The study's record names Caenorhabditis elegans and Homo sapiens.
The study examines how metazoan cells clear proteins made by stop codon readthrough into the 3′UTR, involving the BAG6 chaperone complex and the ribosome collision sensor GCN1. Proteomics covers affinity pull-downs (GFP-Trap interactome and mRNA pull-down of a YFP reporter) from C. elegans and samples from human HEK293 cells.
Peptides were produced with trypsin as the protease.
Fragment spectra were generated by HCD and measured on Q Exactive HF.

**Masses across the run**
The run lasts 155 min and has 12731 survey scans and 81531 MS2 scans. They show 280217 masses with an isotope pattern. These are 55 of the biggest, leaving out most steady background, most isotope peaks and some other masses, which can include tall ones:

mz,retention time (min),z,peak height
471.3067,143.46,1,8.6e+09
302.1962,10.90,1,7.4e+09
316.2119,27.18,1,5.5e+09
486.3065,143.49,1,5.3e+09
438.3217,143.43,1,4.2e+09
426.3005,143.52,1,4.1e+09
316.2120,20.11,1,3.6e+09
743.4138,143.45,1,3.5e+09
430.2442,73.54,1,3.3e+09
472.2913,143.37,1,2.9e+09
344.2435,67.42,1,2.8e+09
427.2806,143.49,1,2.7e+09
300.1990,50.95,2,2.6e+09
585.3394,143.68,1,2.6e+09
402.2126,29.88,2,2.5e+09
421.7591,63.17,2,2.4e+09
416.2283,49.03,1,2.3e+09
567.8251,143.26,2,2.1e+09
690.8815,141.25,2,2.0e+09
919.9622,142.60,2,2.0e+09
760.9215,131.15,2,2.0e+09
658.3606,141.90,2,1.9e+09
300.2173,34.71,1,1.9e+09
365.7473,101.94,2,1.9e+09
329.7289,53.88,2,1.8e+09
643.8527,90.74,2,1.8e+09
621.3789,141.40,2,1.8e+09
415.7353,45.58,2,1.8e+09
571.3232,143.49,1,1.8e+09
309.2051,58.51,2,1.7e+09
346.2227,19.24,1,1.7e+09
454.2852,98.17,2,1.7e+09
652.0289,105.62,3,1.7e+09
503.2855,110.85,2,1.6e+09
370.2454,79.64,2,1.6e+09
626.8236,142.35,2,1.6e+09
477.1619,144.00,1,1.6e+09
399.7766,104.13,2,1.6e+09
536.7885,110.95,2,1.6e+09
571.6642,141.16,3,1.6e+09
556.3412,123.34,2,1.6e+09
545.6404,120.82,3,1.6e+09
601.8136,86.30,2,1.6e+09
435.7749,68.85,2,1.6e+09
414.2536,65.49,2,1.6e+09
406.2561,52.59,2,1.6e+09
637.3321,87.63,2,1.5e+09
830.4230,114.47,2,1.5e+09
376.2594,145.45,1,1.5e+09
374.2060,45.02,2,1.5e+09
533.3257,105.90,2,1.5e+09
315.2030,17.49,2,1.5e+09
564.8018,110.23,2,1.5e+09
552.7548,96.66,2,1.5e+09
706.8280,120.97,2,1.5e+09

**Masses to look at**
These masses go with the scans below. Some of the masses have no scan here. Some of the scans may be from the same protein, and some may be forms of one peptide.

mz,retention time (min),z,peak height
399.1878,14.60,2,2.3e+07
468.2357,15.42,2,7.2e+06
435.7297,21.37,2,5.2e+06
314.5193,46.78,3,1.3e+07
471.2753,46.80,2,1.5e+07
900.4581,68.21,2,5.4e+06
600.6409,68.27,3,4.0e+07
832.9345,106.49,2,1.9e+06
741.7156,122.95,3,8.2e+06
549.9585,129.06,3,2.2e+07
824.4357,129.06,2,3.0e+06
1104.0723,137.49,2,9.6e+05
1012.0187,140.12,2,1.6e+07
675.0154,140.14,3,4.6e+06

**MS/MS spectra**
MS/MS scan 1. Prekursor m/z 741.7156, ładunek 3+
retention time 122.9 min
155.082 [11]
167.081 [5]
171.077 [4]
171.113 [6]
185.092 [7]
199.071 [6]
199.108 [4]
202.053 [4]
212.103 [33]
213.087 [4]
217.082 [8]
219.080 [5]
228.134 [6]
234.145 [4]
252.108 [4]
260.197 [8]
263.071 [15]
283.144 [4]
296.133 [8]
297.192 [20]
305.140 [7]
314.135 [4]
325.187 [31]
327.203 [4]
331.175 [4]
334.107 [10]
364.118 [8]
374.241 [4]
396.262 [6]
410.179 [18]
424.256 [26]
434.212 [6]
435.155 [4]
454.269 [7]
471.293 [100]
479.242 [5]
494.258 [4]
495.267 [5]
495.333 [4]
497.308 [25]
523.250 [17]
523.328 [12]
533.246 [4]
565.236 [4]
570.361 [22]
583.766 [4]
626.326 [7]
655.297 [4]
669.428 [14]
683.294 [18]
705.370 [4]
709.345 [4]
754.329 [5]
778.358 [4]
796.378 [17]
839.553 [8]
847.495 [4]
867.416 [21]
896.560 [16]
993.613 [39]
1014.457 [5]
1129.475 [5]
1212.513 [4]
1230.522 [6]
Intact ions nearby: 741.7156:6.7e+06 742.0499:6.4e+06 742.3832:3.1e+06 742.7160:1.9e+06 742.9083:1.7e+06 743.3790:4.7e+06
Fragment matches: 155.082 -> PG internal | 171.113 -> GL internal | 199.071 -> DT-H2O internal | 199.108 -> TP internal | 212.103 -> PN internal | 217.082 -> DT internal | 219.080 -> AM(+15.99) internal | 228.134 -> NI internal | 252.108 -> HN internal | 260.197 -> y2 | 263.071 -> M(+15.99)D internal | 296.133 -> b3 | 314.135 -> DTP internal | 325.187 -> PNI internal | 327.203 -> GGLV internal | 334.107 -> AM(+15.99)D internal | 364.118 -> M(+15.99)DT internal | 374.241 -> y3 | 410.179 -> b4 | 424.256 -> VPNI internal | 434.212 -> b8(2+) | 435.155 -> AM(+15.99)DT internal | 454.269 -> y4-NH3 | 471.293 -> y4 | 497.308 -> y10(2+) | 523.328 -> PGGLVV internal | 565.236 -> b10(2+) | 570.361 -> y5 | 655.297 -> a6 | 669.428 -> y6 | 683.294 -> b6 | 705.370 -> y14-H2O(2+) | 778.358 -> b7-H2O | 796.378 -> b7 | 867.416 -> b8 | 896.560 -> y9 | 993.613 -> y10 | 1014.457 -> b9 | 1129.475 -> b10 | 1212.513 -> b11-H2O | 1230.522 -> b11
Best match: ASHNIC(+57.02)LAM(+15.99)DTPGGLVVPNIK, probability 0.99

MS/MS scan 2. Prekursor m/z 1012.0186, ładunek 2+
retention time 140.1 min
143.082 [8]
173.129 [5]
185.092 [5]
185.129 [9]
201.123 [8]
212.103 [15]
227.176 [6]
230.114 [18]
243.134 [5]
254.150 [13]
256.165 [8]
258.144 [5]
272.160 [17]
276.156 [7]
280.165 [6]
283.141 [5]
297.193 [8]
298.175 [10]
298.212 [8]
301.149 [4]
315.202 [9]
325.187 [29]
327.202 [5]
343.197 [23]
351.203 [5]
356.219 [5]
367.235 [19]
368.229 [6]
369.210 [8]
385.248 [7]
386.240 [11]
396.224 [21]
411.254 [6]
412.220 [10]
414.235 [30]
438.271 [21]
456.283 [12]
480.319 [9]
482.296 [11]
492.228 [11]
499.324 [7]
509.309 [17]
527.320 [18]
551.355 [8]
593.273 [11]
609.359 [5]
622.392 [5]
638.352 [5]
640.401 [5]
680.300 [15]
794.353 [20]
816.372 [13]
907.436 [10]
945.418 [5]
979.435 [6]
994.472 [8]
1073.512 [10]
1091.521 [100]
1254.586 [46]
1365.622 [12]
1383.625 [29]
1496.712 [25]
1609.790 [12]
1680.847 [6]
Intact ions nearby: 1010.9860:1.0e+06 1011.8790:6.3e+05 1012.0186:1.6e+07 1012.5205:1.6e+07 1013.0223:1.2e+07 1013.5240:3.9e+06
Fragment matches: 143.082 -> b2 | 173.129 -> SL-CO internal | 185.092 -> PS internal | 185.129 -> LA internal | 201.123 -> SL internal | 212.103 -> b3-H2O | 227.176 -> LL internal | 230.114 -> b3 | 243.134 -> LE internal | 254.150 -> ASL-H2O internal | 258.144 -> y2-H2O | 272.160 -> ASL internal | 276.156 -> y2 | 280.165 -> PSL-H2O internal | 298.175 -> PSL internal | 298.212 -> LAL internal | 315.202 -> a4 | 325.187 -> b4-H2O | 343.197 -> b4 | 356.219 -> LLE internal | 385.248 -> SLAL internal | 386.240 -> a5 | 396.224 -> b5-H2O | 412.220 -> PSLN internal | 414.235 -> b5 | 492.228 -> y4 | 499.324 -> a6 | 509.309 -> b6-H2O | 527.320 -> b6 | 593.273 -> y5 | 622.392 -> b7-H2O | 640.401 -> b7 | 680.300 -> y6 | 794.353 -> y7 | 907.436 -> y8 | 994.472 -> y9 | 1073.512 -> y10-H2O | 1091.521 -> y10 | 1254.586 -> y11 | 1365.622 -> y12-H2O | 1383.625 -> y12 | 1496.712 -> y13 | 1609.790 -> y14 | 1680.847 -> y15
Best match: AASLALLEYPSLNSTTDEK, probability 0.99

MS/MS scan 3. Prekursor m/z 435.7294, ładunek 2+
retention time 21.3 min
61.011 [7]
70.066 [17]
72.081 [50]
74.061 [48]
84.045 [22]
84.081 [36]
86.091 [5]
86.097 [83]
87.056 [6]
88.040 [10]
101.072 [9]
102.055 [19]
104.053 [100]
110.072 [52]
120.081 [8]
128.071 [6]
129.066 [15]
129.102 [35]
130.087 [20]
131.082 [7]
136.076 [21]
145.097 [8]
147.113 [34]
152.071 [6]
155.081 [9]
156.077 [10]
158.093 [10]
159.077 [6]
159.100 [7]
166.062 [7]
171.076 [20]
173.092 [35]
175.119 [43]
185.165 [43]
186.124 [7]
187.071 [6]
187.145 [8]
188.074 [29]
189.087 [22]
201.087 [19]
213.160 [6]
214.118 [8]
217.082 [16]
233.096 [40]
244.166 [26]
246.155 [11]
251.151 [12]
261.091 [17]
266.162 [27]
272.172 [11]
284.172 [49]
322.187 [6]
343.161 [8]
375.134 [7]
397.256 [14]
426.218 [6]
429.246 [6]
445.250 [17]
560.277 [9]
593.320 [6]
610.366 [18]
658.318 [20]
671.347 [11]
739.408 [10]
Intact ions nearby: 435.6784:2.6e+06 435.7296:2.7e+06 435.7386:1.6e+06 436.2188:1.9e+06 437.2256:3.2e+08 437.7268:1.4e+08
Fragment matches: 72.081 -> V immonium | 84.045 -> E-H2O immonium | 84.081 -> K-NH3 immonium | 86.097 -> L/I immonium | 87.056 -> N immonium | 102.055 -> E immonium | 104.053 -> M immonium | 110.072 -> H immonium | 129.102 -> y1-H2O | 130.087 -> y1-NH3 | 147.113 -> y1 | 233.096 -> a2 | 261.091 -> b2 | 266.162 -> y2-H2O | 284.172 -> y2 | 343.161 -> ENV internal | 375.134 -> b3 | 397.256 -> y3 | 610.366 -> y5 | 739.408 -> y6
Best match: MENVIHK, probability 0.99

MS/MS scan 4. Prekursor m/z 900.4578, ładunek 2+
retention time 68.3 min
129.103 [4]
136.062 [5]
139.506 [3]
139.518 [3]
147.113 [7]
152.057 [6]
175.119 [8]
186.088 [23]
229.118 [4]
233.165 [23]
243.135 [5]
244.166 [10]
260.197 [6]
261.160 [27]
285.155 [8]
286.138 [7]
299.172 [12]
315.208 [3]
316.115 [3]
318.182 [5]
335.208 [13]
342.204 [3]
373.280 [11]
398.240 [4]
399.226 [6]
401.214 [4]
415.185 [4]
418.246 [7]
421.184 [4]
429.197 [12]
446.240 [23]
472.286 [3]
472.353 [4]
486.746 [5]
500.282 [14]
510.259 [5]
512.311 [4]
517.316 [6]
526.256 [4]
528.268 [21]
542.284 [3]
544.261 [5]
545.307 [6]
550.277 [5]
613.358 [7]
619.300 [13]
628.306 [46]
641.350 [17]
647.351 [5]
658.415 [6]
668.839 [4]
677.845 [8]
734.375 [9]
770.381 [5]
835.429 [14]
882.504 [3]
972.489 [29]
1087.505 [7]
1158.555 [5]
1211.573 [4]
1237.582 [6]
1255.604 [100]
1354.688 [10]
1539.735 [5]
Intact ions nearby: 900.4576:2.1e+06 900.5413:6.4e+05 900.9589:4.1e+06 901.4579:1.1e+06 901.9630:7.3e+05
Fragment matches: 175.119 -> y1 | 186.088 -> GQ internal | 233.165 -> a2 | 261.160 -> b2 | 285.155 -> GQV internal | 299.172 -> LGQ internal | 318.182 -> b3 | 398.240 -> LGQV internal | 418.246 -> a4 | 421.184 -> PADH internal | 446.240 -> b4 | 486.746 -> y9(2+) | 517.316 -> a5 | 544.261 -> y10(2+) | 545.307 -> b5 | 619.300 -> y12-H2O(2+) | 628.306 -> y12(2+) | 647.351 -> y6 | 668.839 -> y13-H2O(2+) | 677.845 -> y13(2+) | 734.375 -> y7 | 770.381 -> y15(2+) | 835.429 -> y8 | 972.489 -> y9 | 1087.505 -> y10 | 1158.555 -> y11 | 1237.582 -> y12-H2O | 1255.604 -> y12 | 1354.688 -> y13 | 1539.735 -> y15
Best match: FLGQVPADHTSGSTNIR, probability 0.99

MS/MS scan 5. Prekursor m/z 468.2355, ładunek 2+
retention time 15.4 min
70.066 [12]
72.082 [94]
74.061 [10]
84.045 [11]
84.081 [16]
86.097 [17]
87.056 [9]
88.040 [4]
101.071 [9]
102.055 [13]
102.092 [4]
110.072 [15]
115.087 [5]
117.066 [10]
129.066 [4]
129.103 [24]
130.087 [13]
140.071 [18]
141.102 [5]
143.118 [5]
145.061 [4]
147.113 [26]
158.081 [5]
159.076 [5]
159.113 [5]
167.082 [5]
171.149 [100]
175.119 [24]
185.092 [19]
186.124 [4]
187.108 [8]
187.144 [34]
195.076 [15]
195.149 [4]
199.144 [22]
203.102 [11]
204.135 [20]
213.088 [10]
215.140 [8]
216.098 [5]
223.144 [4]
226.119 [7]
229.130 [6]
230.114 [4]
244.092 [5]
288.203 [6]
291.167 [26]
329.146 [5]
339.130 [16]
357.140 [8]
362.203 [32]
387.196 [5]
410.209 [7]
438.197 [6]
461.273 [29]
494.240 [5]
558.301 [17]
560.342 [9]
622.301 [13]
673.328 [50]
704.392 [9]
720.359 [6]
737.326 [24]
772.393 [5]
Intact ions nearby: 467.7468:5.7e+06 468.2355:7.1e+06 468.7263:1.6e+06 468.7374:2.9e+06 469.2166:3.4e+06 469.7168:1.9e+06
Fragment matches: 72.082 -> V immonium | 74.061 -> T immonium | 88.040 -> D immonium | 171.149 -> a2 | 175.119 -> y1 | 199.144 -> b2 | 229.130 -> y2-NH3 | 230.114 -> GAT internal | 244.092 -> DGA internal | 494.240 -> y4 | 558.301 -> y6-CH4SO | 622.301 -> y6 | 673.328 -> y7-CH4SO | 737.326 -> y7 | 772.393 -> y8-CH4SO
Best match: VVDGATM(+15.99)AR, probability 0.98

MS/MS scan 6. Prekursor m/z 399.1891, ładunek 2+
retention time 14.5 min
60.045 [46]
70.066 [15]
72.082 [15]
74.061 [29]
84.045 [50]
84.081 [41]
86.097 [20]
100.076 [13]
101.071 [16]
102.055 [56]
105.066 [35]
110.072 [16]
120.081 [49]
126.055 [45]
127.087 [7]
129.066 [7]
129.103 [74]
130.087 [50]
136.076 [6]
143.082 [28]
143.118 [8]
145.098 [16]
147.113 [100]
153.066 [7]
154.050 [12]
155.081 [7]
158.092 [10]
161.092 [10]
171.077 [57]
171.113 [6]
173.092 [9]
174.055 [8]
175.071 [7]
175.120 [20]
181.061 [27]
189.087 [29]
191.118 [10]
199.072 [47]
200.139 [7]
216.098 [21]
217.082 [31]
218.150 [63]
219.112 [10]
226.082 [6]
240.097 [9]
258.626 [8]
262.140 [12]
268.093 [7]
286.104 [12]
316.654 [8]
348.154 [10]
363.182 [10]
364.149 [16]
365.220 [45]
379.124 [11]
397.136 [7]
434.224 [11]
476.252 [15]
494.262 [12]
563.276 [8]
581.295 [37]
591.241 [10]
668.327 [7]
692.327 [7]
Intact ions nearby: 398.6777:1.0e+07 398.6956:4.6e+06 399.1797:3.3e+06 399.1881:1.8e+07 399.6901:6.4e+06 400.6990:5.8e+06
Fragment matches: 60.045 -> S immonium | 84.045 -> E-H2O immonium | 84.081 -> K-NH3 immonium | 102.055 -> a1 | 120.081 -> F immonium | 129.103 -> y1-H2O | 130.087 -> y1-NH3 | 147.113 -> y1 | 189.087 -> a2 | 199.072 -> b2-H2O | 200.139 -> y2-H2O | 217.082 -> b2 | 218.150 -> y2 | 286.104 -> b3-H2O | 348.154 -> EFA internal | 364.149 -> SEF internal | 365.220 -> y3 | 476.252 -> y4-H2O | 494.262 -> y4 | 581.295 -> y5 | 668.327 -> y6
Best match: ESSEFAK, probability 0.99

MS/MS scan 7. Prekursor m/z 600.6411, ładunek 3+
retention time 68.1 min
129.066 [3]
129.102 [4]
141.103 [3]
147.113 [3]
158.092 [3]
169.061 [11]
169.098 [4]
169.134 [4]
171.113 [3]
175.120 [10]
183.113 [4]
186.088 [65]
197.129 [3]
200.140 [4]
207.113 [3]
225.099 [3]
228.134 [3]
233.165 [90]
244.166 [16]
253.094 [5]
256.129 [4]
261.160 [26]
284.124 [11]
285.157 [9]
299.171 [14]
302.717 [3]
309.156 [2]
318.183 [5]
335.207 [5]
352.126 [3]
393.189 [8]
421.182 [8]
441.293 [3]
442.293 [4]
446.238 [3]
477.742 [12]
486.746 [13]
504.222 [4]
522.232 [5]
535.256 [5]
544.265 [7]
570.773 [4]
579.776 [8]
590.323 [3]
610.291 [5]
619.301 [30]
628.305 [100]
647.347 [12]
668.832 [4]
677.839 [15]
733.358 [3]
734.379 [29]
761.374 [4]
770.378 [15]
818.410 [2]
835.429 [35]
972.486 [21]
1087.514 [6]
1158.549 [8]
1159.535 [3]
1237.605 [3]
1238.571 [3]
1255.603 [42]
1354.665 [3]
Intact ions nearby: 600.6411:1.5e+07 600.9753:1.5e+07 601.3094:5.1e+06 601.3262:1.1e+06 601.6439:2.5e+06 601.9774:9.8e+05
Same neutral mass as scan 4, in a different charge state and at about the same time. The peaks in common include that scan's y10, y10(2+), y11, y12, y12(2+), y13, y13(2+) and y15(2+).
Fragment matches: 141.103 -> PA-CO internal | 158.092 -> y1-NH3 | 169.098 -> PA internal | 169.134 -> VP-CO internal | 171.113 -> LG internal | 175.120 -> y1 | 186.088 -> GQ internal | 197.129 -> VP internal | 200.140 -> QV-CO internal | 225.099 -> DH-CO internal | 228.134 -> QV internal | 233.165 -> a2 | 253.094 -> DH internal | 261.160 -> b2 | 284.124 -> PAD internal | 285.157 -> GQV internal | 299.171 -> LGQ internal | 318.183 -> b3 | 421.182 -> PADH internal | 446.238 -> b4 | 477.742 -> y9-H2O(2+) | 486.746 -> y9(2+) | 522.232 -> PADHT internal | 535.256 -> y10-H2O(2+) | 544.265 -> y10(2+) | 570.773 -> y11-H2O(2+) | 579.776 -> y11(2+) | 590.323 -> y5 | 619.301 -> y12-H2O(2+) | 628.305 -> y12(2+) | 647.347 -> y6 | 668.832 -> y13-H2O(2+) | 677.839 -> y13(2+) | 733.358 -> y14-NH3(2+) | 734.379 -> y7 | 761.374 -> y15-H2O(2+) | 770.378 -> y15(2+) | 835.429 -> y8 | 972.486 -> y9 | 1087.514 -> y10 | 1158.549 -> y11 | 1238.571 -> y12-NH3 | 1255.603 -> y12 | 1354.665 -> y13
Best match: FLGQVPADHTSGSTNIR, probability 0.99

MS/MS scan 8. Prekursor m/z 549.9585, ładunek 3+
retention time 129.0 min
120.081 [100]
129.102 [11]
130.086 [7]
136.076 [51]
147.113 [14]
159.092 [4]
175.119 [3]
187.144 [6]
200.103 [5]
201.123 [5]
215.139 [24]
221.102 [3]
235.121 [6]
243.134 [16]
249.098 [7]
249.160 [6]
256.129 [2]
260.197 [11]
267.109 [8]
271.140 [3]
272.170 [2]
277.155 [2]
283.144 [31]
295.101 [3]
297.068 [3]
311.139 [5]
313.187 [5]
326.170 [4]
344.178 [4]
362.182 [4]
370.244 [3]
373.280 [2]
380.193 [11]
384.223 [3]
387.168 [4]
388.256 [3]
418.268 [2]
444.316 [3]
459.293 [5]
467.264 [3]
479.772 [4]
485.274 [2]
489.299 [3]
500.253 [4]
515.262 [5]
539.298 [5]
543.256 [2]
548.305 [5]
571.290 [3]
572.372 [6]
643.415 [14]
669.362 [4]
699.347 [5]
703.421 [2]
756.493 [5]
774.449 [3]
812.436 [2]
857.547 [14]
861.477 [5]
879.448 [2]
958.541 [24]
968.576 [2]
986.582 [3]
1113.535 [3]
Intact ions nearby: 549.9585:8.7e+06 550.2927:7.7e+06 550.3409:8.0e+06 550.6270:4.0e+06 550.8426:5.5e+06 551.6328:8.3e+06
Fragment matches: 120.081 -> F immonium | 129.102 -> y1-H2O | 130.086 -> y1-NH3 | 136.076 -> Y immonium | 147.113 -> y1 | 200.103 -> AQ internal | 215.139 -> LE-CO internal | 235.121 -> HP internal | 243.134 -> LE internal | 249.098 -> EH-H2O internal | 249.160 -> YL-CO internal | 256.129 -> PSA internal | 260.197 -> y2 | 267.109 -> EH internal | 277.155 -> YL internal | 283.144 -> a2 | 311.139 -> b2 | 313.187 -> LAQ internal | 362.182 -> LEH-H2O internal | 370.244 -> y3-H2O | 380.193 -> LEH internal | 387.168 -> PSAM internal | 388.256 -> y3 | 459.293 -> y4 | 479.772 -> y9(2+) | 500.253 -> PSAML internal | 539.298 -> y10-H2O(2+) | 543.256 -> YLEH internal | 548.305 -> y10(2+) | 571.290 -> PSAMLA internal | 572.372 -> y5 | 669.362 -> y12(2+) | 703.421 -> y6 | 774.449 -> y7 | 861.477 -> y8 | 958.541 -> y9
Best match: FYLEHPSAMLAQLK, probability 0.99

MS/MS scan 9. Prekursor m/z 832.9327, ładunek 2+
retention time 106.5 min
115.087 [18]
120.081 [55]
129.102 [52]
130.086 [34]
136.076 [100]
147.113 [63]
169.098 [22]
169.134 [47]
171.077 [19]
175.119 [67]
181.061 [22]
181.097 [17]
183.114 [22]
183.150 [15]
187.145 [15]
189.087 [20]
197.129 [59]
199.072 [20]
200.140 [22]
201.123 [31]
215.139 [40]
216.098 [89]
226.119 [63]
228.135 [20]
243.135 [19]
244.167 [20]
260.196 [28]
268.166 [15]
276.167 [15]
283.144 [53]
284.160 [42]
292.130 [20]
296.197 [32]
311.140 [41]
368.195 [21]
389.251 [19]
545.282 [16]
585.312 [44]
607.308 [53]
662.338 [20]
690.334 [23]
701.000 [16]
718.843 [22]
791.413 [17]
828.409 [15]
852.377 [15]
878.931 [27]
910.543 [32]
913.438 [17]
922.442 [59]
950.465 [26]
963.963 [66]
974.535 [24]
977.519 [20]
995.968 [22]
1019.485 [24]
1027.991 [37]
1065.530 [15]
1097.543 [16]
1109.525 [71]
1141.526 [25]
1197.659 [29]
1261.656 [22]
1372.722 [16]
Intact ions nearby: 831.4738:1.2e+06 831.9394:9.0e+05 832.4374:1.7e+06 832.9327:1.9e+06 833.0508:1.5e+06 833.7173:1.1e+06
Fragment matches: 120.081 -> F immonium | 129.102 -> y1-H2O | 130.086 -> y1-NH3 | 136.076 -> Y immonium | 147.113 -> y1 | 260.196 -> y2 | 283.144 -> a2 | 311.140 -> b2 | 910.543 -> y9-CH4SO | 974.535 -> y9
Best match: FYLEHPSAM(+15.99)LAQLK with an M+1 precursor, probability 0.65; else another sequence or form, probability 0.35

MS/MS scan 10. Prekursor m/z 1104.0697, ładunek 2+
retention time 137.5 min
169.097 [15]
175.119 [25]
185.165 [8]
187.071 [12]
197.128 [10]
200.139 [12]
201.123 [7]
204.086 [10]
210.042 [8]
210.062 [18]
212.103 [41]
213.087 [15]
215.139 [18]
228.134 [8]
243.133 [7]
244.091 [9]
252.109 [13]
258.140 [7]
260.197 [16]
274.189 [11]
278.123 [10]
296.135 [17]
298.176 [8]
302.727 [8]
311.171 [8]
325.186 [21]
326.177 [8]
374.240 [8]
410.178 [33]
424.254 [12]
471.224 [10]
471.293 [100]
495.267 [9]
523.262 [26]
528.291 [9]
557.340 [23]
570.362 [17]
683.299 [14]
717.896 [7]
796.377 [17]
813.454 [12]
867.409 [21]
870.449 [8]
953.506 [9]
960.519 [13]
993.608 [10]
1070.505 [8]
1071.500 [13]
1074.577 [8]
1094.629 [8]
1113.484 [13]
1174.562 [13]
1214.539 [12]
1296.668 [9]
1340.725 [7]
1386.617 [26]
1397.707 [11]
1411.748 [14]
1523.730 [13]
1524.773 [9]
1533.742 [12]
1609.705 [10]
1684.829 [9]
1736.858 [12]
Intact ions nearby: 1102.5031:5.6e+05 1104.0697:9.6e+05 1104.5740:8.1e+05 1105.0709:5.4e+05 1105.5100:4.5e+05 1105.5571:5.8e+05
Against scan 1, the neutral mass is about 16.00 Da lighter. Recurring here: that scan's b6, b7, b8, y2, y3, y4, y5 and y10. Shifted by that mass: scan 1's b10 to 1113.484, b11 to 1214.539.
Fragment matches: 212.103 -> PGG internal | 228.134 -> GGL internal | 260.197 -> y2 | 278.123 -> b3-H2O | 296.135 -> b3 | 311.171 -> VPN internal | 325.186 -> PNI internal | 374.240 -> y3 | 410.178 -> b4 | 424.254 -> VPNI internal | 471.293 -> y4 | 495.267 -> a5 | 523.262 -> b5 | 570.362 -> y5 | 683.299 -> b6 | 796.377 -> b7 | 867.409 -> b8 | 993.608 -> y10 | 1113.484 -> b10 | 1214.539 -> b11 | 1340.725 -> y13 | 1411.748 -> y14 | 1736.858 -> b17
Best match: ASHNIC(+57.02)LAMDTPGGLVVPNIK, probability 0.99

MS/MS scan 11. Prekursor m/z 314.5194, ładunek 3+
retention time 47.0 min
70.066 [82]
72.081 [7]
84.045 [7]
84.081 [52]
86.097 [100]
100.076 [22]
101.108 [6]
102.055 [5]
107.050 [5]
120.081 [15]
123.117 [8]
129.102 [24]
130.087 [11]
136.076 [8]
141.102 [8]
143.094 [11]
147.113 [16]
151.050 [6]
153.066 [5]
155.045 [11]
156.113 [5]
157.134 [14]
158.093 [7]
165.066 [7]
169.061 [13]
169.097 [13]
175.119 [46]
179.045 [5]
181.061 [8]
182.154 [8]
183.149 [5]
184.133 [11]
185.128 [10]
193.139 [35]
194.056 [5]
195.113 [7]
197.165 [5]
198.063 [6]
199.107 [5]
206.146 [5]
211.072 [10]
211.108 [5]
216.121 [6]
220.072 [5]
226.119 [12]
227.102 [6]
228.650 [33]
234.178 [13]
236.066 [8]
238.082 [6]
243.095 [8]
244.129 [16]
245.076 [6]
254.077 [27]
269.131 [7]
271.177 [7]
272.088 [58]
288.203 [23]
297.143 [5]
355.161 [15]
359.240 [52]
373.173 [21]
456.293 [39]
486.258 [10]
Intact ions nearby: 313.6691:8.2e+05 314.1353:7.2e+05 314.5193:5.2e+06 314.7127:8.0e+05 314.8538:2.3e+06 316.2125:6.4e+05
Fragment matches: 70.066 -> P immonium | 84.045 -> E-H2O immonium | 84.081 -> K-NH3 immonium | 86.097 -> L/I immonium | 101.108 -> a1 | 102.055 -> E immonium | 141.102 -> PA-CO internal | 157.134 -> AI-CO internal | 158.093 -> y1-NH3 | 169.097 -> PA internal | 175.119 -> y1 | 185.128 -> AI internal | 226.119 -> b2-H2O | 227.102 -> b2-NH3 | 228.650 -> y4(2+) | 244.129 -> b2 | 245.076 -> DE internal | 271.177 -> y2-NH3 | 288.203 -> y2 | 355.161 -> b3-H2O | 359.240 -> y3 | 373.173 -> b3 | 456.293 -> y4 | 486.258 -> b4
Best match: KDELPAIR, probability 0.99

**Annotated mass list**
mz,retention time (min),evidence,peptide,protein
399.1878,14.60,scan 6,ESSEFAK,pdi-2
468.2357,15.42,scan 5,VVDGATM(+15.99)AR,dbt-1
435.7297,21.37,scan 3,MENVIHK,dbt-1
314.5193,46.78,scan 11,KDELPAIR,pdi-2
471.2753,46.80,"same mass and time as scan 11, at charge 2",KDELPAIR,pdi-2
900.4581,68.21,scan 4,FLGQVPADHTSGSTNIR,dbt-1
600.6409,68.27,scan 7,FLGQVPADHTSGSTNIR,dbt-1
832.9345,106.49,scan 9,FYLEHPSAM(+15.99)LAQLK with an M+1 precursor (uncertain),"dbt-1, if the peptide is right"
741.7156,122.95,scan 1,ASHNIC(+57.02)LAM(+15.99)DTPGGLVVPNIK,dbt-1
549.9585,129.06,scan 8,FYLEHPSAMLAQLK,dbt-1
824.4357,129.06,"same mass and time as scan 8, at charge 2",FYLEHPSAMLAQLK,dbt-1
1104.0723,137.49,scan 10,ASHNIC(+57.02)LAMDTPGGLVVPNIK,dbt-1
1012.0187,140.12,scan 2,AASLALLEYPSLNSTTDEK,dbt-1
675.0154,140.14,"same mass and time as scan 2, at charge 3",AASLALLEYPSLNSTTDEK,dbt-1

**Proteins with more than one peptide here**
- Scans 1, 2, 3, 4, 5, 7, 8 and 10: 6 peptides of Lipoamide acyltransferase component of branched-chain alpha-keto acid dehydrogenase complex, mitochondrial (dbt-1, Q23571). These scans cover residues 182-198, 280-326, 420-428 and 435-448 of its 448 residues. Scan 9 may belong here too.
- Scans 6 and 11: 2 peptides of Protein disulfide-isomerase 2 (pdi-2, Q17770). These scans cover residues 260-266 and 305-312 of its 493 residues.